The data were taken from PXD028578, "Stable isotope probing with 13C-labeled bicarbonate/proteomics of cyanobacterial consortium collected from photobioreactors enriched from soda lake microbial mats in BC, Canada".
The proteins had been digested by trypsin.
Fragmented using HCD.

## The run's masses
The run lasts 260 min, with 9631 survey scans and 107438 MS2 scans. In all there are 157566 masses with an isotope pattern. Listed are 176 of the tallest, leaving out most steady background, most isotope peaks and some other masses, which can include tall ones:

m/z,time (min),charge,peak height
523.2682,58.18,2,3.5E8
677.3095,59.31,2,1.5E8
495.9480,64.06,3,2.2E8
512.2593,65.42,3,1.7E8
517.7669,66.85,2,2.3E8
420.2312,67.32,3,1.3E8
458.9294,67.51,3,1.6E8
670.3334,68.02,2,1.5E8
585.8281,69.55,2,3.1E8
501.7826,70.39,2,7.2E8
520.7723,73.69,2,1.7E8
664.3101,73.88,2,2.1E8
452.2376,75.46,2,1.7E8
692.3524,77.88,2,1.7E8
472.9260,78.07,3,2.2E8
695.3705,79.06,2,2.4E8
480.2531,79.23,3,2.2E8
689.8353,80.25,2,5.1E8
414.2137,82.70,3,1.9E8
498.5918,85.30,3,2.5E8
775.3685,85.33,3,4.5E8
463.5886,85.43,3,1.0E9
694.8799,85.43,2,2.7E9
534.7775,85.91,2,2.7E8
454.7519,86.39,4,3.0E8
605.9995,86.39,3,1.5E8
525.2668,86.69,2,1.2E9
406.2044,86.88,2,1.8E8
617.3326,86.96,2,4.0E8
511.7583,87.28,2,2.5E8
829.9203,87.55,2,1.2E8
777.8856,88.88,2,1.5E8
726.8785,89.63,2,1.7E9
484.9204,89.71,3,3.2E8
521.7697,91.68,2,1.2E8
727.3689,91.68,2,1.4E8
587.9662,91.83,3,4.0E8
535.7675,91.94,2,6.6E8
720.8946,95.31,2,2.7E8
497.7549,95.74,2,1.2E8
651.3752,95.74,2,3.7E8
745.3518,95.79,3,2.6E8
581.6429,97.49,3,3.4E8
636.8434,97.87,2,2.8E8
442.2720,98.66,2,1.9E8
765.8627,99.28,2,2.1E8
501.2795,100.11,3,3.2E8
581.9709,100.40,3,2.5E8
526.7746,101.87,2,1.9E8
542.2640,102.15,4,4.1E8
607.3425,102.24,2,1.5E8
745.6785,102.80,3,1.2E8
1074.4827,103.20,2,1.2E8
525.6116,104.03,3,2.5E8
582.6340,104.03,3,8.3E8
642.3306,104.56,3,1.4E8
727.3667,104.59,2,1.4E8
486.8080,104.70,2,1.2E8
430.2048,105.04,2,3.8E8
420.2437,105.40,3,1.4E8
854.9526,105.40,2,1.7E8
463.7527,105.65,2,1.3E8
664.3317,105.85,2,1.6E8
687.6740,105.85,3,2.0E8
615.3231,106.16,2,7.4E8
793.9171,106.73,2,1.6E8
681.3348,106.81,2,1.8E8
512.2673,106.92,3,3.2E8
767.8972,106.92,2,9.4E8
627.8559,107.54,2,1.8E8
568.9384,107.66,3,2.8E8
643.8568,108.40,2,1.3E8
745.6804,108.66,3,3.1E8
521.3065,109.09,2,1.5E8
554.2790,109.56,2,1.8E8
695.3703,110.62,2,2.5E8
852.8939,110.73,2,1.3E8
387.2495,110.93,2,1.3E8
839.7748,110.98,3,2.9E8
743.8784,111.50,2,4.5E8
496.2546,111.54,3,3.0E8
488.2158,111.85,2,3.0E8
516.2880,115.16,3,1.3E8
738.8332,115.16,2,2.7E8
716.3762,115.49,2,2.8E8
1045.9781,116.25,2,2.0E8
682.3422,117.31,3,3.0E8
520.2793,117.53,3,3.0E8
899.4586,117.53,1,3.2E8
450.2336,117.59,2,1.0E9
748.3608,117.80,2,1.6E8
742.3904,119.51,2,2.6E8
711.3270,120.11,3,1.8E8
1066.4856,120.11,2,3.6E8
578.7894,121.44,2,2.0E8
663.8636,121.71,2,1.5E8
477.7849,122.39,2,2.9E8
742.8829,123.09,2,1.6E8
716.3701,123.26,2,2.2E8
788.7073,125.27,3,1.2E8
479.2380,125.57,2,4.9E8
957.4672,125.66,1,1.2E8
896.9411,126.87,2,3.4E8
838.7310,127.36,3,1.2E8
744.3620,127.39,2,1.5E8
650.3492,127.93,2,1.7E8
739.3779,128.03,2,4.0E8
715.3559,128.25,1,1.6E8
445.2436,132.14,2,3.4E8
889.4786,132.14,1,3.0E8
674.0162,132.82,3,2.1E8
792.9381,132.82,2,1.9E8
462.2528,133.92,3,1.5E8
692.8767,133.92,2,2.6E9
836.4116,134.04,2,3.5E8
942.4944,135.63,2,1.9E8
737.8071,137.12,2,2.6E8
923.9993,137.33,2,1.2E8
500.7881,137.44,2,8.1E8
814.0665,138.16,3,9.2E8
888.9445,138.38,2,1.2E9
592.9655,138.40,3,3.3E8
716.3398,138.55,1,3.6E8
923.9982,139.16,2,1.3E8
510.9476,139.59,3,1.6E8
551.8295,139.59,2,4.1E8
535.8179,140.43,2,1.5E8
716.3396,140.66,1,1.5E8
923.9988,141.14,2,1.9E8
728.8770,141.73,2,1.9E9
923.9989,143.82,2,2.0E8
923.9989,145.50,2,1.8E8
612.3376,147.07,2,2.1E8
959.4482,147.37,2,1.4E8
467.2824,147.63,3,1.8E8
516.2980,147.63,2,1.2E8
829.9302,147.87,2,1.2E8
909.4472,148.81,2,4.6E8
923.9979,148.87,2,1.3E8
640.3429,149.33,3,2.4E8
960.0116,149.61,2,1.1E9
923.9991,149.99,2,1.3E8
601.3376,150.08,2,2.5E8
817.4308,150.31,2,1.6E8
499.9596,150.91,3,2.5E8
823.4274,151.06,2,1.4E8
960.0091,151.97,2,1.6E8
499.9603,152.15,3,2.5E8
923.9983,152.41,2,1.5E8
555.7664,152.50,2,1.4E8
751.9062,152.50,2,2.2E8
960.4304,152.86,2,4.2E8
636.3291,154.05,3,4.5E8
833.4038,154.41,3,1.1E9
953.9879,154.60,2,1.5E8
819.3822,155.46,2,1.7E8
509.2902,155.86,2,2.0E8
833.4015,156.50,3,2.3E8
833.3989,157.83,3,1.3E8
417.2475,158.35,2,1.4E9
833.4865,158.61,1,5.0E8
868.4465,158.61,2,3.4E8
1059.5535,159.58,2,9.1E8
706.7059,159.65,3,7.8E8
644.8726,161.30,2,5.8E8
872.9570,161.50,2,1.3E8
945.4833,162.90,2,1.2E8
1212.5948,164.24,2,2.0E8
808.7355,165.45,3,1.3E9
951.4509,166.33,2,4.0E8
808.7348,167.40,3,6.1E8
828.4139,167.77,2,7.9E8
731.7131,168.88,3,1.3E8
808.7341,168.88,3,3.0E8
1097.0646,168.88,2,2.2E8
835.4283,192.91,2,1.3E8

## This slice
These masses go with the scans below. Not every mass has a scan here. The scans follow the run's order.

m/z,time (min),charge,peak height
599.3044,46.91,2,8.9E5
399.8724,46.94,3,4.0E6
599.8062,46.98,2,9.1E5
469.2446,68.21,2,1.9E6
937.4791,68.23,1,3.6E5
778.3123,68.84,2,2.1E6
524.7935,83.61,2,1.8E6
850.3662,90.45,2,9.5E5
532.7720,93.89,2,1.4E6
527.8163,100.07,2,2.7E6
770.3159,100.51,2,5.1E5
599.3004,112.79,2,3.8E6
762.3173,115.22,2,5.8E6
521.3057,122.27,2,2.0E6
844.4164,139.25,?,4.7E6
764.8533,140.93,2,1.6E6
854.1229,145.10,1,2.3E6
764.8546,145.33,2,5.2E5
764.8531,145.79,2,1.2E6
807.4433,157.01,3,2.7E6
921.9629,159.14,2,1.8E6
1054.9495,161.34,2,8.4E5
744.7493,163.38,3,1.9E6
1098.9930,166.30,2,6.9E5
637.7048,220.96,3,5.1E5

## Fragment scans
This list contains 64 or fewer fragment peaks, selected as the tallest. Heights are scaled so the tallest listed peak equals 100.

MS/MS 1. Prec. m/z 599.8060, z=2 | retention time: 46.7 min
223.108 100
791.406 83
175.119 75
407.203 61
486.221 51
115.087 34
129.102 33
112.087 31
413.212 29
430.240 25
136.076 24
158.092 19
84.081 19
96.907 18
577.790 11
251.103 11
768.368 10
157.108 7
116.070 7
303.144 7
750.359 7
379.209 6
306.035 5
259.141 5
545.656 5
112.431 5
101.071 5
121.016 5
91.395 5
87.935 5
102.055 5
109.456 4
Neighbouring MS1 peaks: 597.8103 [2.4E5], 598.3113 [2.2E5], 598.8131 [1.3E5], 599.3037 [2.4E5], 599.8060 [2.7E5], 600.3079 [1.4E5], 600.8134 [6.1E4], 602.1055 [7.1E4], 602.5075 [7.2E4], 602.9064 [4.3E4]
Assignments:
112.09,immonium R-NH3
136.08,immonium Y
157.11,y1-H2O
158.09,y1-NH3
175.12,y1
223.11,a2
251.10,b2
259.14,y2-NH3
379.21,a3
407.20,b3
413.21,y4-NH3
430.24,y4
750.36,b6-H2O
768.37,b6
791.41,y7
ID: SYRPYTPGTR selected as M+1
Match confidence: leaning, 75%
Competing matches: -

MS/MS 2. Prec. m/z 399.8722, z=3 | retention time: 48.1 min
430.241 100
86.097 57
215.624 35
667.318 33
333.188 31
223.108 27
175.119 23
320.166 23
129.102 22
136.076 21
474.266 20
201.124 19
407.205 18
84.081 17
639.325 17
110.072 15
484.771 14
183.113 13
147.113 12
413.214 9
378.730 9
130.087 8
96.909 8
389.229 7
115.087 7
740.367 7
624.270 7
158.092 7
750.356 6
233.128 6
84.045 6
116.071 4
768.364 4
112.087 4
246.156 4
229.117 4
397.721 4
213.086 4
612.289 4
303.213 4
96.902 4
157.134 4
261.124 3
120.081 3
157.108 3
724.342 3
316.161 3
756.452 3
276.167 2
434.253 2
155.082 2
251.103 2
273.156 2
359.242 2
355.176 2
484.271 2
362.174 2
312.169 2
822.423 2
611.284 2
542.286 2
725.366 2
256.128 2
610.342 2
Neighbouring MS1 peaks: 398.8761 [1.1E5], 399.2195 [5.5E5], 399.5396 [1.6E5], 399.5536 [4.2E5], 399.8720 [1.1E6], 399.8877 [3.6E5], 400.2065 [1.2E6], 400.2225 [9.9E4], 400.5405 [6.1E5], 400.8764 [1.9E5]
Assignments:
112.09,immonium R-NH3
136.08,immonium Y
155.08,internal PG
157.11,y1-H2O
158.09,y1-NH3
175.12,y1
215.62,y4^2
223.11,a2
233.13,internal PY-CO
251.10,b2
256.13,internal TPG
261.12,internal PY
276.17,y2
316.16,y3-NH3
333.19,y3
362.17,internal PYT
407.21,b3
413.21,y4-NH3
430.24,y4
639.33,a5
667.32,b5
750.36,b6-H2O
768.36,b6
ID: SYRPYTPGTR
Match confidence: confident, 99%
Competing matches: -

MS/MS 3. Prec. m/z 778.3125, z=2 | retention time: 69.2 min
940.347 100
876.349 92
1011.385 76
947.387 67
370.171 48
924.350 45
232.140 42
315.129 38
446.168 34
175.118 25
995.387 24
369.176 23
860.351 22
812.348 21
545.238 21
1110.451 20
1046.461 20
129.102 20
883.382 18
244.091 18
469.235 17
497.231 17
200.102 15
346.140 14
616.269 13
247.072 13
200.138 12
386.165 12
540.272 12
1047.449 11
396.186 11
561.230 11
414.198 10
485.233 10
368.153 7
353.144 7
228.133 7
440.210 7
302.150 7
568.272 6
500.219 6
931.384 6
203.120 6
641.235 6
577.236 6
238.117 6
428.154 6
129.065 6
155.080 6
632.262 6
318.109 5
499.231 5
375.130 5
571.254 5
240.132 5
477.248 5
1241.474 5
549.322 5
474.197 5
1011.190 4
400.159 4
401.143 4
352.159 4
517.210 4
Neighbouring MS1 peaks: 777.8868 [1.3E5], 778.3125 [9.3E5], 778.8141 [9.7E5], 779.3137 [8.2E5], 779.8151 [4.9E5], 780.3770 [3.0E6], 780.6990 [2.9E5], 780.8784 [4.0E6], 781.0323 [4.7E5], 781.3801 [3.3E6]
Assignments:
129.07,b2
175.12,y1
200.10,b3
232.14,y2
244.09,internal GAD
302.15,internal MVA
315.13,b4
318.11,internal ADM
346.14,internal DMV
375.13,internal GADM
428.15,b5-H2O
446.17,b5
545.24,b6
577.24,y5-CH4SO
616.27,b7
641.24,y5
876.35,y8-CH4SO
940.35,y8
947.39,y9-CH4SO
1011.39,y9
1110.45,y10
1241.47,y11
ID: AGADMVAPSDM[+15.9949]M[+15.9949]DGR
Match confidence: confident, 99%
Competing matches: -

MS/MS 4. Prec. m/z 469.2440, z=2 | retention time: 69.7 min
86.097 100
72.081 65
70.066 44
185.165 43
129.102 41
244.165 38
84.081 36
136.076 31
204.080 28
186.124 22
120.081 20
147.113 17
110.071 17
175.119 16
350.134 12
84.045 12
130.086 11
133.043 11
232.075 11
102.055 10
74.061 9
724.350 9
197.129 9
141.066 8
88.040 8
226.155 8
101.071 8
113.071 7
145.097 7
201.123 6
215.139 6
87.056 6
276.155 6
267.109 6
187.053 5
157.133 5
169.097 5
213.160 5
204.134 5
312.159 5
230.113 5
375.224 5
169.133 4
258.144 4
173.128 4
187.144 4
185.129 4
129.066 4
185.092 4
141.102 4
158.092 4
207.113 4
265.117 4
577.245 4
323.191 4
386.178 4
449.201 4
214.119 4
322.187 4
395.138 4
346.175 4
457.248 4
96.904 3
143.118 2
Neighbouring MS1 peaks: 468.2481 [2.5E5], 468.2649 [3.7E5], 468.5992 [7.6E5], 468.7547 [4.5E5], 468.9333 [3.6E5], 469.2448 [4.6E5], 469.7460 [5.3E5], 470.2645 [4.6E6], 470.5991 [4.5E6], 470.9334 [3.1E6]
Assignments:
70.07,immonium P
72.08,immonium V
74.06,immonium T
84.08,immonium K-NH3
129.10,y1-H2O
130.09,y1-NH3
133.04,a1
136.08,immonium Y
147.11,y1
204.08,a2
226.16,y2-H2O
232.08,b2
244.17,y2
395.14,b3
577.25,b5-H2O
ID: C[+57.0215]AYTVVPK
Match confidence: fairly confident, 95%
Competing matches: -

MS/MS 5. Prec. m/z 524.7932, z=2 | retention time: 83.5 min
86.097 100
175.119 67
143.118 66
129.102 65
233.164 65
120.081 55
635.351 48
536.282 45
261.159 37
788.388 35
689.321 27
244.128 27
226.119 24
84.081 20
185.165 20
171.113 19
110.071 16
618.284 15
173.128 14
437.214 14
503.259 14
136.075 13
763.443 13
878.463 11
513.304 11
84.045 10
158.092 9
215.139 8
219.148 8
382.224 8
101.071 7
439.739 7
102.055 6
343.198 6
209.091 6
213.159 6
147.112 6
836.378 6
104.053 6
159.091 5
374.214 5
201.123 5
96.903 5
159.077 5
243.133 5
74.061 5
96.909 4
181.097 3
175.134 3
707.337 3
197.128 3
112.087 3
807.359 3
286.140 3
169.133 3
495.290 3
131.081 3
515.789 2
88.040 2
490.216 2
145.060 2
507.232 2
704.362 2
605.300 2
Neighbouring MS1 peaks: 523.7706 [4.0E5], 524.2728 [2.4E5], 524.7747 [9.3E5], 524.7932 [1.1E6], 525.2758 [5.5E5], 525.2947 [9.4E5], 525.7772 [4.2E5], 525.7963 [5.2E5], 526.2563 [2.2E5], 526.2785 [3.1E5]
Assignments:
84.08,immonium K-NH3
86.10,immonium L/I
88.04,immonium D
112.09,immonium R-NH3
120.08,immonium F
143.12,a2
158.09,y1-NH3
171.11,b2
175.12,y1
244.13,internal DK
286.14,b3
343.20,internal DKV
382.22,y6^2
437.21,y3
439.74,y7^2
495.29,b5-H2O
513.30,b5
515.79,precursor-H2O^2
536.28,y4
635.35,y5
763.44,y6
ID: GIDKVVFDR
Match confidence: confident, 99%
Competing matches: -
Apparently also in the isolation window: LFVADEAQR, charge 2, m/z 524.77; its peaks: b2 261.16, y3 374.21, y4 503.26, y5 618.28, y6 689.32, y7 788.39

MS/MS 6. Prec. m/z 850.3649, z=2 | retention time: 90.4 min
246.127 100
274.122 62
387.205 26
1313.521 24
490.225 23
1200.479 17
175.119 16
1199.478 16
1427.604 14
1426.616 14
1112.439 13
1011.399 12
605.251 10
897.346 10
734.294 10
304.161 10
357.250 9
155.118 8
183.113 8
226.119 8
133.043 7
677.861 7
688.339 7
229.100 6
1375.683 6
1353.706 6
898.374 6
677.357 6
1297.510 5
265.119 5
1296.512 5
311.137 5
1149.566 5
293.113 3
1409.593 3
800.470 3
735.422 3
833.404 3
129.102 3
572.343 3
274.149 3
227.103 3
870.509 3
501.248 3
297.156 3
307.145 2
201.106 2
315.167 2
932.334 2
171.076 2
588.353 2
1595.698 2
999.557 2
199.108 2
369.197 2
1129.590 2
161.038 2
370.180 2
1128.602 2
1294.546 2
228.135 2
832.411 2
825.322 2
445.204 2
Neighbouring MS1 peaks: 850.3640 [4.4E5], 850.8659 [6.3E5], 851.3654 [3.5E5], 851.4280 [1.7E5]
Assignments:
133.04,a1
175.12,y1
228.14,internal LN
246.13,a2
265.12,internal YE-CO
274.12,b2
293.11,internal YE
297.16,internal LNS-H2O
304.16,y2
315.17,internal LNS
369.20,b3-H2O
387.21,b3
490.23,y4
501.25,b4
605.25,y5
734.29,y6
1011.40,y8
1112.44,y9
1199.48,y10
1200.48,y10 13C
1313.52,y11
1426.62,y12
ID: C[+57.0215]LLNSTNYEDGEER
Match confidence: leaning, 70%
Competing matches: C[+57.0215]ILNSTNYEDGEER [doubtful, 30%]
Leucine and isoleucine cannot be told apart here.

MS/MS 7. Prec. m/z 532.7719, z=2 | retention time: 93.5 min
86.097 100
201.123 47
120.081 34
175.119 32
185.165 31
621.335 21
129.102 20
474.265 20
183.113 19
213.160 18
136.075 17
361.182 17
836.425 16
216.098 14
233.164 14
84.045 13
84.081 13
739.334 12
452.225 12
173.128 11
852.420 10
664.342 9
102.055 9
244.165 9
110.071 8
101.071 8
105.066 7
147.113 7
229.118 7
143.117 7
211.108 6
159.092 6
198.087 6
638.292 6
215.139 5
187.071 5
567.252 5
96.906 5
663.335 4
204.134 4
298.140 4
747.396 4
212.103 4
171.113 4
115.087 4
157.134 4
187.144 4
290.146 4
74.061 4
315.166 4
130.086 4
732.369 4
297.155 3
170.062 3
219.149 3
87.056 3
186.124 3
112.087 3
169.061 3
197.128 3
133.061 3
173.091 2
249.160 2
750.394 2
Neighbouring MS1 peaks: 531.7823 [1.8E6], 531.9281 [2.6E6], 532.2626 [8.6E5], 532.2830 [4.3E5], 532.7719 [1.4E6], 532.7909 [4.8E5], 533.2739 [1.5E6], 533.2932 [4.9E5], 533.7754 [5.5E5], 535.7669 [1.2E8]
Assignments:
84.05,immonium E-H2O
86.10,immonium L/I
101.07,immonium Q
102.06,a1
112.09,immonium R-NH3
120.08,immonium F
175.12,y1
187.07,internal AD
198.09,internal SQ-H2O
201.12,a2
211.11,b2-H2O
216.10,internal SQ
229.12,b2
290.15,y2
297.16,internal VSQ-H2O
298.14,b3-H2O
315.17,internal VSQ
361.18,y3
474.27,y4
621.34,y5
732.37,y6-NH3
836.43,y7
ID: EVSQFLADR
Match confidence: confident, 99%
Competing matches: -

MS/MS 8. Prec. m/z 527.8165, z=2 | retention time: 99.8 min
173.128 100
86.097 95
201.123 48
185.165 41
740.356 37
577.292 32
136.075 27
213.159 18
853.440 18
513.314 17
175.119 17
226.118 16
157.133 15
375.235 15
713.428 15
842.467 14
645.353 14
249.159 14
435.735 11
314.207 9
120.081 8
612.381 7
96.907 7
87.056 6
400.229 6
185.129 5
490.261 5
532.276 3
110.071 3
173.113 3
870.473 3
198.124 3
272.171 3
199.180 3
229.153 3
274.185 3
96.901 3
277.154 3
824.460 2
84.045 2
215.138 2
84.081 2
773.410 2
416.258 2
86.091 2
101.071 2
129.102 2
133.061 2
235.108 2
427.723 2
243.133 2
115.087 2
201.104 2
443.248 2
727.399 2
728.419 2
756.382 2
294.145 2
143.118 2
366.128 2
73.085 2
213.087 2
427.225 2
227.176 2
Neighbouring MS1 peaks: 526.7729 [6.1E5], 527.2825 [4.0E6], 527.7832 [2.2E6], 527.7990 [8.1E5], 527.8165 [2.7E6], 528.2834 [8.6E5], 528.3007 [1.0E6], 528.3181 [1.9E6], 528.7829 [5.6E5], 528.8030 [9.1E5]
Assignments:
84.05,immonium E-H2O
86.10,immonium L/I
101.07,immonium Q
185.17,a2
213.16,b2
272.17,y2
314.21,a3
400.23,y3
443.25,b4
513.31,y4
612.38,y5
713.43,y6
824.46,y7-H2O
842.47,y7
ID: VLETVIQRP
Match confidence: confident, 99%
Competing matches: -

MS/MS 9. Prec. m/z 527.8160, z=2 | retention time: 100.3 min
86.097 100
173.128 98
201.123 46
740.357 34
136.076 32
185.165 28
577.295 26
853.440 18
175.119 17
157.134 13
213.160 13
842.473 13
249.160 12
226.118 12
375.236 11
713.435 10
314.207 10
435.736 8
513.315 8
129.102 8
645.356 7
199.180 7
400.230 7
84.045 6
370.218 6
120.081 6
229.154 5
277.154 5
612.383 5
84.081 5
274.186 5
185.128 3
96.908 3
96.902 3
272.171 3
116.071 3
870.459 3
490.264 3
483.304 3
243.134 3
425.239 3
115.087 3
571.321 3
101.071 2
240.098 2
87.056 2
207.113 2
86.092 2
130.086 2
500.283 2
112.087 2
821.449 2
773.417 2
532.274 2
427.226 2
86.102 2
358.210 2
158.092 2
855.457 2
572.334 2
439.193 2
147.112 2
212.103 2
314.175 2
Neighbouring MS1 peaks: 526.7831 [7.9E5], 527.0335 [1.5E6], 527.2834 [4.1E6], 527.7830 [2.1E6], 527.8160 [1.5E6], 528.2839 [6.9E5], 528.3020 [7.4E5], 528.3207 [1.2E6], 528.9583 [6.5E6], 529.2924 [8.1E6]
Same precursor as scan 8. Shared peaks include scan 8's b2, y2, y3, y4, y5, y6 and y7.
Assignments:
84.05,immonium E-H2O
86.10,immonium L/I
101.07,immonium Q
112.09,immonium R-NH3
116.07,y1
185.17,a2
213.16,b2
272.17,y2
314.21,a3
400.23,y3
425.24,b4-H2O
513.32,y4
612.38,y5
713.44,y6
842.47,y7
ID: VLETVIQRP
Match confidence: confident, 99%
Competing matches: -

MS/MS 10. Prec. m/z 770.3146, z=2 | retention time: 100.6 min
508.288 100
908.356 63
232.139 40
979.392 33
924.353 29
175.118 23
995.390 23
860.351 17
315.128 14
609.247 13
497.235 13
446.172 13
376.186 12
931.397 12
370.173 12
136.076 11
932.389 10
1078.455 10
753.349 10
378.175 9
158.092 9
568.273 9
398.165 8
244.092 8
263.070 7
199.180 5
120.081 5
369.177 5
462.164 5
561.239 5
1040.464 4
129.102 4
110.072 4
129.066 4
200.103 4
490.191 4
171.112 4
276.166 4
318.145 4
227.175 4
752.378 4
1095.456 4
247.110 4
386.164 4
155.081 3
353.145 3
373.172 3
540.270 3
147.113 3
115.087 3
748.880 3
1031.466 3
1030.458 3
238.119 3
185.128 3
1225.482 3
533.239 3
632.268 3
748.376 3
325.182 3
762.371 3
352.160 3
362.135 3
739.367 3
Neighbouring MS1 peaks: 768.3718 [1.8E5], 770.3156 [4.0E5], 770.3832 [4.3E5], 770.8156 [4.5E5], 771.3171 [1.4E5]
Against scan 3, the neutral mass is about 16.00 Da lighter. The peaks in common include that scan's b2, b3, b4, y1 and y2.
Assignments:
129.07,b2
158.09,y1-NH3
175.12,y1
200.10,b3
232.14,y2
244.09,internal GAD
315.13,b4
318.15,internal M[+15.9949]VA
362.14,internal DM[+15.9949]V
398.17,b5-CH4SO
446.17,y8-NH3^2
462.16,b5
497.24,b6-CH4SO
568.27,b7-CH4SO
609.25,y5
632.27,b7
908.36,y8
979.39,y9
1078.46,y10
ID: AGADM[+15.9949]VAPSDMMDGR
Match confidence: confident, 99%
Competing matches: -

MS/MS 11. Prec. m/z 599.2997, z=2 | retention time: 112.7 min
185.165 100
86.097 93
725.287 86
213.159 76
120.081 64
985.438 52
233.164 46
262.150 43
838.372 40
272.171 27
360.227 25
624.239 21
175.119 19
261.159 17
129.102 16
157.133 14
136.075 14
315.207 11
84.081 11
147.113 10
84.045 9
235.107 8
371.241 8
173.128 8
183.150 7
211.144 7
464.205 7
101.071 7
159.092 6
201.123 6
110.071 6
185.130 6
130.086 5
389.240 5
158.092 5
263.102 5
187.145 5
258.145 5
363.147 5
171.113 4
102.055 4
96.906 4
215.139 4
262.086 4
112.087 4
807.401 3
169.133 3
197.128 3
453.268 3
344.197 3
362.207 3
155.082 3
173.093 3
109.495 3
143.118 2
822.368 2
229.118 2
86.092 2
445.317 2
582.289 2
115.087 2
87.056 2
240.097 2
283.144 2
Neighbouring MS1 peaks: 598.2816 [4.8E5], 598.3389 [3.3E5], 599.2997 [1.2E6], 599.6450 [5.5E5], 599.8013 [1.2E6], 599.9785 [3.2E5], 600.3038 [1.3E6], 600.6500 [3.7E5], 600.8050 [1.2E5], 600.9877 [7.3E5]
Assignments:
86.10,immonium L/I
112.09,immonium R-NH3
120.08,immonium F
158.09,y1-NH3
175.12,y1
185.17,a2
187.15,internal IT-CO
197.13,internal IT-H2O
213.16,b2
215.14,internal IT
233.16,internal LF-CO
261.16,internal LF
262.09,internal TC[+57.0215]
262.15,y2
344.20,internal FIT-H2O
360.23,b3
362.21,internal FIT
363.15,y6^2
464.21,y4
624.24,y5
725.29,y6
838.37,y7
985.44,y8
ID: VLFITC[+57.0215]SDSR
Match confidence: confident, 99%
Competing matches: -

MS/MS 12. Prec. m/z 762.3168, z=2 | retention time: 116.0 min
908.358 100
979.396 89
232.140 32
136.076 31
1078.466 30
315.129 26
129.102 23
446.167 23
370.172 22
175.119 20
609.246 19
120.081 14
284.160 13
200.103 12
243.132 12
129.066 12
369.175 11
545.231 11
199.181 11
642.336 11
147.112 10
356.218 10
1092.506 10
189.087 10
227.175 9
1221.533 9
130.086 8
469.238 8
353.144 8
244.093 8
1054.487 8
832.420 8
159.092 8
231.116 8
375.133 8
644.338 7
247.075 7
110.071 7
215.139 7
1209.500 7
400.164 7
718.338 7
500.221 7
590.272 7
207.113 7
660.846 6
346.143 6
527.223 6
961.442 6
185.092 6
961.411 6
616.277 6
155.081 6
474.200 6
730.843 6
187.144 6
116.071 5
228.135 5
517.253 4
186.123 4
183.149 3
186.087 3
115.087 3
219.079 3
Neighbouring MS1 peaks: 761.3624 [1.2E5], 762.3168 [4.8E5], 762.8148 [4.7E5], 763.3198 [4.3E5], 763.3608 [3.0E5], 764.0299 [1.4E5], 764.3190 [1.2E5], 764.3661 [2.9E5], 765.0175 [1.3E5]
Against scan 10, this peptide measures about 16.00 Da lighter. Recurring here: that scan's b3, b4, y1, y2, y5, y8, y9 and y10. Moved by the same mass: scan 10's b5 to 446.17, b7 to 616.28.
Assignments:
129.07,b2
175.12,y1
185.09,internal PS
200.10,b3
219.08,internal DM-CO
231.12,internal MV
232.14,y2
244.09,internal GAD
247.08,internal DM
315.13,b4
346.14,internal DMV
375.13,internal GADM
446.17,b5
527.22,b6-H2O
545.23,b6
609.25,y5
616.28,b7
908.36,y8
979.40,y9
1078.47,y10
1209.50,y11
ID: AGADMVAPSDMMDGR
Match confidence: confident, 99%
Competing matches: -

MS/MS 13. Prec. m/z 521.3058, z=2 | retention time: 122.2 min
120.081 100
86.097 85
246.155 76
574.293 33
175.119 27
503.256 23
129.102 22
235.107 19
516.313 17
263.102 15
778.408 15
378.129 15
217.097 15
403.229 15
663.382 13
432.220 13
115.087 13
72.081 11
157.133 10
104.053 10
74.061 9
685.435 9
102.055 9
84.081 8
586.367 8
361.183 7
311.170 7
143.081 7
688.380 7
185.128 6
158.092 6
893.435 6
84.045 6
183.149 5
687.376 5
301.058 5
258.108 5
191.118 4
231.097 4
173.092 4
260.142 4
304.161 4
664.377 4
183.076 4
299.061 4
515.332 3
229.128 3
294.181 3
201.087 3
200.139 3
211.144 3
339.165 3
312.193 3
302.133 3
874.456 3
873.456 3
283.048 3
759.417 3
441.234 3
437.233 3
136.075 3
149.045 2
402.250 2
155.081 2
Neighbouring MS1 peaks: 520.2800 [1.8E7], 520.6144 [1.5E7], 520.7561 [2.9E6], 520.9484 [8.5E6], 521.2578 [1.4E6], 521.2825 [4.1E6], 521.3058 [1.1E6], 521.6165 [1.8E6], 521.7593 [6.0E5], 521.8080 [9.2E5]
Assignments:
72.08,immonium V
84.05,immonium E-H2O
86.10,immonium L/I
102.06,a1
158.09,y1-NH3
173.09,a2
175.12,y1
183.08,b2-H2O
201.09,b2
258.11,b3
339.17,b4-H2O
515.33,y4
586.37,y5
685.44,y6
ID: EAGVVALLNR
Match confidence: confident, 99%
Competing matches: -

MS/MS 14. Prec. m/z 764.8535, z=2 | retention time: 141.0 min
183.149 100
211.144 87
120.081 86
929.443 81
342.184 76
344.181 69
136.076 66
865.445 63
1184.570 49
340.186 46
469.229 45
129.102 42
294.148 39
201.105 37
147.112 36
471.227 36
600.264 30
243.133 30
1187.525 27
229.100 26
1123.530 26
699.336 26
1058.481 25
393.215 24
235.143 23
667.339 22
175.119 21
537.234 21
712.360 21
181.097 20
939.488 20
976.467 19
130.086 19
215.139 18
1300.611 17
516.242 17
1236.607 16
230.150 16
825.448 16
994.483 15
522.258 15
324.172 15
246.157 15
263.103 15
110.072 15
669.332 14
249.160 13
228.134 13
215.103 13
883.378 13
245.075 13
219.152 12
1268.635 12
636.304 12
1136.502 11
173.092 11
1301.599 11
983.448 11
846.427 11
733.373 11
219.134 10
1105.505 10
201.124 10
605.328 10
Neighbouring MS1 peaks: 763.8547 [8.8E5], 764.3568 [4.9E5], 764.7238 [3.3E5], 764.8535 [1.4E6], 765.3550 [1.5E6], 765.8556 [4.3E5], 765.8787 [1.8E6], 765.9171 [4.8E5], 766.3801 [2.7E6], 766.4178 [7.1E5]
Assignments:
120.08,immonium F
129.10,y1-H2O
130.09,y1-NH3
136.08,immonium Y
147.11,y1
201.11,a2
229.10,b2
230.15,y2-CH4SO
294.15,y2
324.17,b3-H2O
340.19,internal PLE
342.18,b3
393.22,y3
469.23,internal PLEE
471.23,b4
522.26,y4
537.23,internal EPYF
600.26,b5
605.33,y5-CH4SO
636.30,internal PYFEV
667.34,y11-CH4SO^2
669.33,y5
699.34,y11^2
865.45,y7-CH4SO
929.44,y7
994.48,y8-CH4SO
1058.48,y8
1123.53,y9-CH4SO
1136.50,b9
1187.53,y9
1236.61,y10-CH4SO
1300.61,y10
ID: MPLEEPYFEVM[+15.9949]K
Match confidence: confident, 99%
Competing matches: -

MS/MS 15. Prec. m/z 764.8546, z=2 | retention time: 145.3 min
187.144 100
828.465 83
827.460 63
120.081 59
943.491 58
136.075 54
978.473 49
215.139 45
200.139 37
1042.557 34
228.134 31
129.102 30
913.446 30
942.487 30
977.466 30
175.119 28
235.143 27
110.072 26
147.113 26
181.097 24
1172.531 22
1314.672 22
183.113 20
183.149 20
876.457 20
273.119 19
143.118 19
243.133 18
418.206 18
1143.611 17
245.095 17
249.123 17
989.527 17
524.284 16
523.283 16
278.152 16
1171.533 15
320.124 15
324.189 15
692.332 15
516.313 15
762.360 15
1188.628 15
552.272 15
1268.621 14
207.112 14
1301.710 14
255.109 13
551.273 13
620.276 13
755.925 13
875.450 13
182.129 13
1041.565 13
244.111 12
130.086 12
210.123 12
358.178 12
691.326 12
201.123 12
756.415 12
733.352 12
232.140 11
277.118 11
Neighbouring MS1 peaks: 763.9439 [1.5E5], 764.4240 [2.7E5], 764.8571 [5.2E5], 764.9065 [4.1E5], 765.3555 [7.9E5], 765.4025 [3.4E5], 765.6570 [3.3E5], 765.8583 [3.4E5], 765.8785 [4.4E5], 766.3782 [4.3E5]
Assignments:
120.08,immonium F
129.10,y1-H2O
130.09,y1-NH3
136.08,immonium Y
147.11,y1
181.10,b2-CH4SO
245.10,b2
278.15,y2
358.18,b3
913.45,y7
1171.53,y9
1172.53,y9 13C
ID: M[+15.9949]PLEEPYFEVMK
Match confidence: confident, 98%
Competing matches: -

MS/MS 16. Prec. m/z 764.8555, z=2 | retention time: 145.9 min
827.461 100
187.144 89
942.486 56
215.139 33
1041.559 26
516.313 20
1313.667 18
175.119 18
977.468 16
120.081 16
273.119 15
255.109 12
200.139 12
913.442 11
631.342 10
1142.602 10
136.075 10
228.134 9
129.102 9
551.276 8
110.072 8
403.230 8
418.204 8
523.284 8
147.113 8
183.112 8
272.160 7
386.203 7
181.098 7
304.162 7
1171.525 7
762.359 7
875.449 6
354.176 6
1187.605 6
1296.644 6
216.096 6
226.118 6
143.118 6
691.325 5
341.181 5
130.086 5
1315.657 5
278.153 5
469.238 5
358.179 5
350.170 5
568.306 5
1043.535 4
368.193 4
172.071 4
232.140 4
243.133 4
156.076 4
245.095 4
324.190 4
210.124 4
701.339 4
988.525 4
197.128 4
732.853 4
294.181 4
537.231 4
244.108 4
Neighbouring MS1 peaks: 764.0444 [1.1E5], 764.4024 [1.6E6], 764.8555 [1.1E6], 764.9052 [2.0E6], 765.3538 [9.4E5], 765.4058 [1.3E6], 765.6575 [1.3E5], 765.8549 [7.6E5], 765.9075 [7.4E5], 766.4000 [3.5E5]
Same precursor as scan 15. Recurring here: scan 15's b2, b3, y1, y2, y7 and y9.
Assignments:
120.08,immonium F
129.10,y1-H2O
130.09,y1-NH3
136.08,immonium Y
147.11,y1
181.10,b2-CH4SO
245.10,b2
278.15,y2
294.18,b3-CH4SO
358.18,b3
732.85,precursor-CH4SO^2
913.44,y7
1171.53,y9
ID: M[+15.9949]PLEEPYFEVMK
Match confidence: fairly confident, 90%
Competing matches: -
Apparently also in the isolation window: TLGNTVDPVDLVER, charge 2, m/z 764.40; its peaks: y1 175.12, b2 215.14, b3 272.16, y2 304.16, b4 386.20, y3 403.23, y4 516.31, y5 631.34, b7 701.34, y7 827.46, y8 942.49, y9 1041.56, y10 1142.60, y12 1313.67

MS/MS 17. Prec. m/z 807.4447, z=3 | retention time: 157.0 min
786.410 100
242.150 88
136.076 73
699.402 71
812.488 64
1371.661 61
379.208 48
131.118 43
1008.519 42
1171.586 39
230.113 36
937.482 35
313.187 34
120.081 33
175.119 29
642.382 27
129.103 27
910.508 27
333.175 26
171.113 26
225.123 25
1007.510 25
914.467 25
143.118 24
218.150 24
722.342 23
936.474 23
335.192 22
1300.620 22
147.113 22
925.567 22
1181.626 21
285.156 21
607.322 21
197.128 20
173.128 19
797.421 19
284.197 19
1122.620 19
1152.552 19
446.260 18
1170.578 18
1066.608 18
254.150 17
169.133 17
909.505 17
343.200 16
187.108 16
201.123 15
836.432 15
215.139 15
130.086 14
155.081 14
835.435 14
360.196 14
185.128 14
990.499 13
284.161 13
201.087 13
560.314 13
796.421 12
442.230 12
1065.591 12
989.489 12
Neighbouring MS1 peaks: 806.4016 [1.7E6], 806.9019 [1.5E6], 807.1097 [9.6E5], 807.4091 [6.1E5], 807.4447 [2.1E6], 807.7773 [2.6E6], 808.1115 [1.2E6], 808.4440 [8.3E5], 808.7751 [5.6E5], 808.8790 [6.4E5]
Assignments:
143.12,a2
171.11,b2
175.12,y1
284.20,b3
360.20,y3
560.31,y5
786.41,y7
914.47,y8
1122.62,b11
ID: AVIVTDSSHVILSAIQPETVANR
Match confidence: fairly confident, 90%
Competing matches: -
Apparently also in the isolation window: VSTAEKTNTGYITQIIGPVIDAK, charge 3, m/z 807.11; its peaks: y1 147.11, b2 187.11, y2 218.15, y3 333.18, y4 446.26, y6 642.38, y7 699.40, y8 812.49, y9 925.57, b10 989.49, b11 1152.55

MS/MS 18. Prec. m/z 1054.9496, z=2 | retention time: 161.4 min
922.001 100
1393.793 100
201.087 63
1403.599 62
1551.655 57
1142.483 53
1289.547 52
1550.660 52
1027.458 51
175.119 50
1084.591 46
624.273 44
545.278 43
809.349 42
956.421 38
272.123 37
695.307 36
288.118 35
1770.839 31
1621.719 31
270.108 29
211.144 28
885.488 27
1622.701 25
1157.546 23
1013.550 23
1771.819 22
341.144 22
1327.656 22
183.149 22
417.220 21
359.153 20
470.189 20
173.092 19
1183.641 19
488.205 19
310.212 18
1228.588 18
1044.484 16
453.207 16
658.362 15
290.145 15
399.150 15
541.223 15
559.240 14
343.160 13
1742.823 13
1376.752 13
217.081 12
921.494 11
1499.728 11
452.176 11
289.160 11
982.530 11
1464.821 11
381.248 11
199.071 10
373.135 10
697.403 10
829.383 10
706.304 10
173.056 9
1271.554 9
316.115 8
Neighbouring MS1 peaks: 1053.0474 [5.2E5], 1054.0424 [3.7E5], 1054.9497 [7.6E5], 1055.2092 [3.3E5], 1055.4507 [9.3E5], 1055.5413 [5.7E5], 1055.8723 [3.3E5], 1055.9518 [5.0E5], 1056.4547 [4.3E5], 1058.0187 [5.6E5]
Assignments:
173.09,a2
175.12,y1
199.07,internal SE-H2O
201.09,b2
217.08,internal SE
270.11,internal EAS-H2O
272.12,b3
288.12,internal EAS
290.15,y2
341.14,b4-H2O
359.15,b4
453.21,y3
470.19,b5-H2O
488.21,b5
541.22,b6-H2O
559.24,b6
624.27,y5
695.31,y6
706.30,b7
809.35,y7
956.42,y8
1027.46,y9
1142.48,y10
1271.55,y11-H2O
1289.55,y11
1403.60,y12
1550.66,y13
1551.66,y13 13C
1621.72,y14
ID: AEASEAFNFDAFNAGNYDR
Match confidence: confident, 99%
Competing matches: -

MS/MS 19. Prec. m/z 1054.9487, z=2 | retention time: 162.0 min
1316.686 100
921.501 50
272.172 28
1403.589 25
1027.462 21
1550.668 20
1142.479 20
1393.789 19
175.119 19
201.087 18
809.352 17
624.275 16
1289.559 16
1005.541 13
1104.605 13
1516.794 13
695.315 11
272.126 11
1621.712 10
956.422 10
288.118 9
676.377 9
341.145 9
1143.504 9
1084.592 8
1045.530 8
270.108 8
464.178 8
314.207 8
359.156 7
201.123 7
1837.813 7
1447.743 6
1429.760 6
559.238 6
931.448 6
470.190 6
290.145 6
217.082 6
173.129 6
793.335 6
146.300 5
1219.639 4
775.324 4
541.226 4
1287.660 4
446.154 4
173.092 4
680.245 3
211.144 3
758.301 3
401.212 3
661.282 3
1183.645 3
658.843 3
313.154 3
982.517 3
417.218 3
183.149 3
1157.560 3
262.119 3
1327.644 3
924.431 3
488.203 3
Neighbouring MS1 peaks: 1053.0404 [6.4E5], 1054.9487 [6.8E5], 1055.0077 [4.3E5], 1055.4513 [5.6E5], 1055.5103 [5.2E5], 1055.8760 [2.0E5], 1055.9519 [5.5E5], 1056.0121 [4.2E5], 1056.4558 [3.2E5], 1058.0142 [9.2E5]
Same precursor as scan 18. Recurring here: that scan's y7, y8, y9, y10, y11, y12, y13 and y14.
Assignments:
173.09,a2
175.12,y1
201.09,b2
270.11,internal EAS-H2O
272.13,b3
288.12,internal EAS
290.15,y2
341.15,b4-H2O
359.16,b4
470.19,b5-H2O
488.20,b5
541.23,b6-H2O
559.24,b6
624.28,y5
695.32,y6
809.35,y7
956.42,y8
1027.46,y9
1142.48,y10
1289.56,y11
1403.59,y12
1550.67,y13
1621.71,y14
ID: AEASEAFNFDAFNAGNYDR
Match confidence: confident, 99%
Competing matches: -

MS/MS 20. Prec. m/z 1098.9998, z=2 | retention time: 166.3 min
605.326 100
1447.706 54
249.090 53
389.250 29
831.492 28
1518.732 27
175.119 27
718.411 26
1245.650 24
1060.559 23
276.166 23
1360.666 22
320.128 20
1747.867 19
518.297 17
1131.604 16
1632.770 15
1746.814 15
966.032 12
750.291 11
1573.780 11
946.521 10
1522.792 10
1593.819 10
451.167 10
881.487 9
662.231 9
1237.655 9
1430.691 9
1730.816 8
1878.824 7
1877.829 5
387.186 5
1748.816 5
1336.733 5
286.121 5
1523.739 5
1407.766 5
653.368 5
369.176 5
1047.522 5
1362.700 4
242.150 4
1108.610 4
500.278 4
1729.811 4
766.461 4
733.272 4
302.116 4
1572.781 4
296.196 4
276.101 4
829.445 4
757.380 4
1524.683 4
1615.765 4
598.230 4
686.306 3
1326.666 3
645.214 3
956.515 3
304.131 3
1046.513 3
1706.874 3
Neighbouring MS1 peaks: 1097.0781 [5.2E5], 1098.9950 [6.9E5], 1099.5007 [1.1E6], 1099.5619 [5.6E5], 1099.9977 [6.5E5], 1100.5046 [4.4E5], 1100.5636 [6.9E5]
Assignments: none made
ID: no peptide assigned

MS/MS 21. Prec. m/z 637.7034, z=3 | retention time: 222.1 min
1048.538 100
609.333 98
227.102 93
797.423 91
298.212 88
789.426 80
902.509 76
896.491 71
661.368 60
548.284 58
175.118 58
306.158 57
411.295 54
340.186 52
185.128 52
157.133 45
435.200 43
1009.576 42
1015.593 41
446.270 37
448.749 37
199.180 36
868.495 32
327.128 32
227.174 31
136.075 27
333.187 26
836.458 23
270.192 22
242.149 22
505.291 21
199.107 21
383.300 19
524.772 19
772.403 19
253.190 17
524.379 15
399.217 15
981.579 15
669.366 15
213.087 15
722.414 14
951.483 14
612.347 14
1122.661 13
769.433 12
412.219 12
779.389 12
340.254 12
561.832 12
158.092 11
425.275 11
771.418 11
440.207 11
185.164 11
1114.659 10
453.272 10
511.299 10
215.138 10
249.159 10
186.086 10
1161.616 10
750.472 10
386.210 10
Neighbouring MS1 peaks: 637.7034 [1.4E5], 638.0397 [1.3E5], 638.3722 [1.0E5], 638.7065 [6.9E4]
Assignments:
158.09,y1-NH3
175.12,y1
186.09,internal GQ
199.18,internal LL-CO
227.17,internal LL
242.15,internal LQ
270.19,b2
306.16,y2
386.21,y6-H2O^2
399.22,b8^2
435.20,y3
448.75,b9^2
505.29,b10^2
511.30,b5
548.28,y4
561.83,b11^2
612.35,b6
661.37,y5
669.37,b7
769.43,a8
771.42,y6-H2O
772.40,y6-NH3
789.43,y6
797.42,b8
868.50,a9
896.49,b9
902.51,y7
981.58,a10
1009.58,b10
1015.59,y8
1114.66,y9
1122.66,b11
ID: RLPGSTGQVLLQLLEMR
Match confidence: fairly confident, 90%
Competing matches: -

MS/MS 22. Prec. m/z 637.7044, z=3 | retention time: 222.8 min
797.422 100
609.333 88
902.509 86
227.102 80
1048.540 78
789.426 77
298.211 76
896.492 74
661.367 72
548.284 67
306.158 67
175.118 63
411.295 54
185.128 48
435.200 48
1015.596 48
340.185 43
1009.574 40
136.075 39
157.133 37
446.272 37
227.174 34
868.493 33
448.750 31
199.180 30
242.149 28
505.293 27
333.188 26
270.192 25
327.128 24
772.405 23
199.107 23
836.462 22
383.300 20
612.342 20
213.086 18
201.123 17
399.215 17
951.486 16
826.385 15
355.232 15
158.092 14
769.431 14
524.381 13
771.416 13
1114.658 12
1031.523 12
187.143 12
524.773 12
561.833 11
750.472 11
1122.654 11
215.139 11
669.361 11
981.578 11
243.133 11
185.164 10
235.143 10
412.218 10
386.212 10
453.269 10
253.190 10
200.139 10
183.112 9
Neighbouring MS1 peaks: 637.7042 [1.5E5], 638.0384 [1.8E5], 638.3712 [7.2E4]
Same precursor as scan 21. Shared peaks include that scan's y2, y3, y4, y5, y6, y7, y8 and y9.
Assignments:
158.09,y1-NH3
175.12,y1
199.18,internal LL-CO
215.14,internal LE-CO
227.17,internal LL
242.15,internal LQ
243.13,internal LE
270.19,b2
306.16,y2
355.23,internal LLQ
386.21,y6-H2O^2
399.22,b8^2
435.20,y3
448.75,b9^2
505.29,b10^2
548.28,y4
561.83,b11^2
612.34,b6
661.37,y5
669.36,b7
769.43,a8
771.42,y6-H2O
772.41,y6-NH3
789.43,y6
797.42,b8
868.49,a9
896.49,b9
902.51,y7
981.58,a10
1009.57,b10
1015.60,y8
1114.66,y9
1122.65,b11
ID: RLPGSTGQVLLQLLEMR
Match confidence: fairly confident, 90%
Competing matches: -

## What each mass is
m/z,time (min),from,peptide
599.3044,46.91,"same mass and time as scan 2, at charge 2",SYRPYTPGTR
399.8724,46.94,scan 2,SYRPYTPGTR
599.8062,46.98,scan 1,SYRPYTPGTR selected as M+1 (uncertain)
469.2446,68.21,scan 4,C[+57.0215]AYTVVPK
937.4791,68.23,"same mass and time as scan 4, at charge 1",C[+57.0215]AYTVVPK
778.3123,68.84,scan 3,AGADMVAPSDM[+15.9949]M[+15.9949]DGR
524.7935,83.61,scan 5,GIDKVVFDR
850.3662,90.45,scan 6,C[+57.0215]LLNSTNYEDGEER (I or L uncertain)
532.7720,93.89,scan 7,EVSQFLADR
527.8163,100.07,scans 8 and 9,VLETVIQRP
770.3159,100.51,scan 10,AGADM[+15.9949]VAPSDMMDGR
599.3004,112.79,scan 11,VLFITC[+57.0215]SDSR
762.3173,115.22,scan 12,AGADMVAPSDMMDGR
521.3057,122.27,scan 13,EAGVVALLNR
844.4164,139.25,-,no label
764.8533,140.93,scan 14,MPLEEPYFEVM[+15.9949]K
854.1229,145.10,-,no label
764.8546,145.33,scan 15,M[+15.9949]PLEEPYFEVMK
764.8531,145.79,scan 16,M[+15.9949]PLEEPYFEVMK
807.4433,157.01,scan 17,AVIVTDSSHVILSAIQPETVANR
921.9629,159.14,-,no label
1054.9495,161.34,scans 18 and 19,AEASEAFNFDAFNAGNYDR
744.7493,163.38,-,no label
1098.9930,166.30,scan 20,no label
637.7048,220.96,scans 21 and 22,RLPGSTGQVLLQLLEMR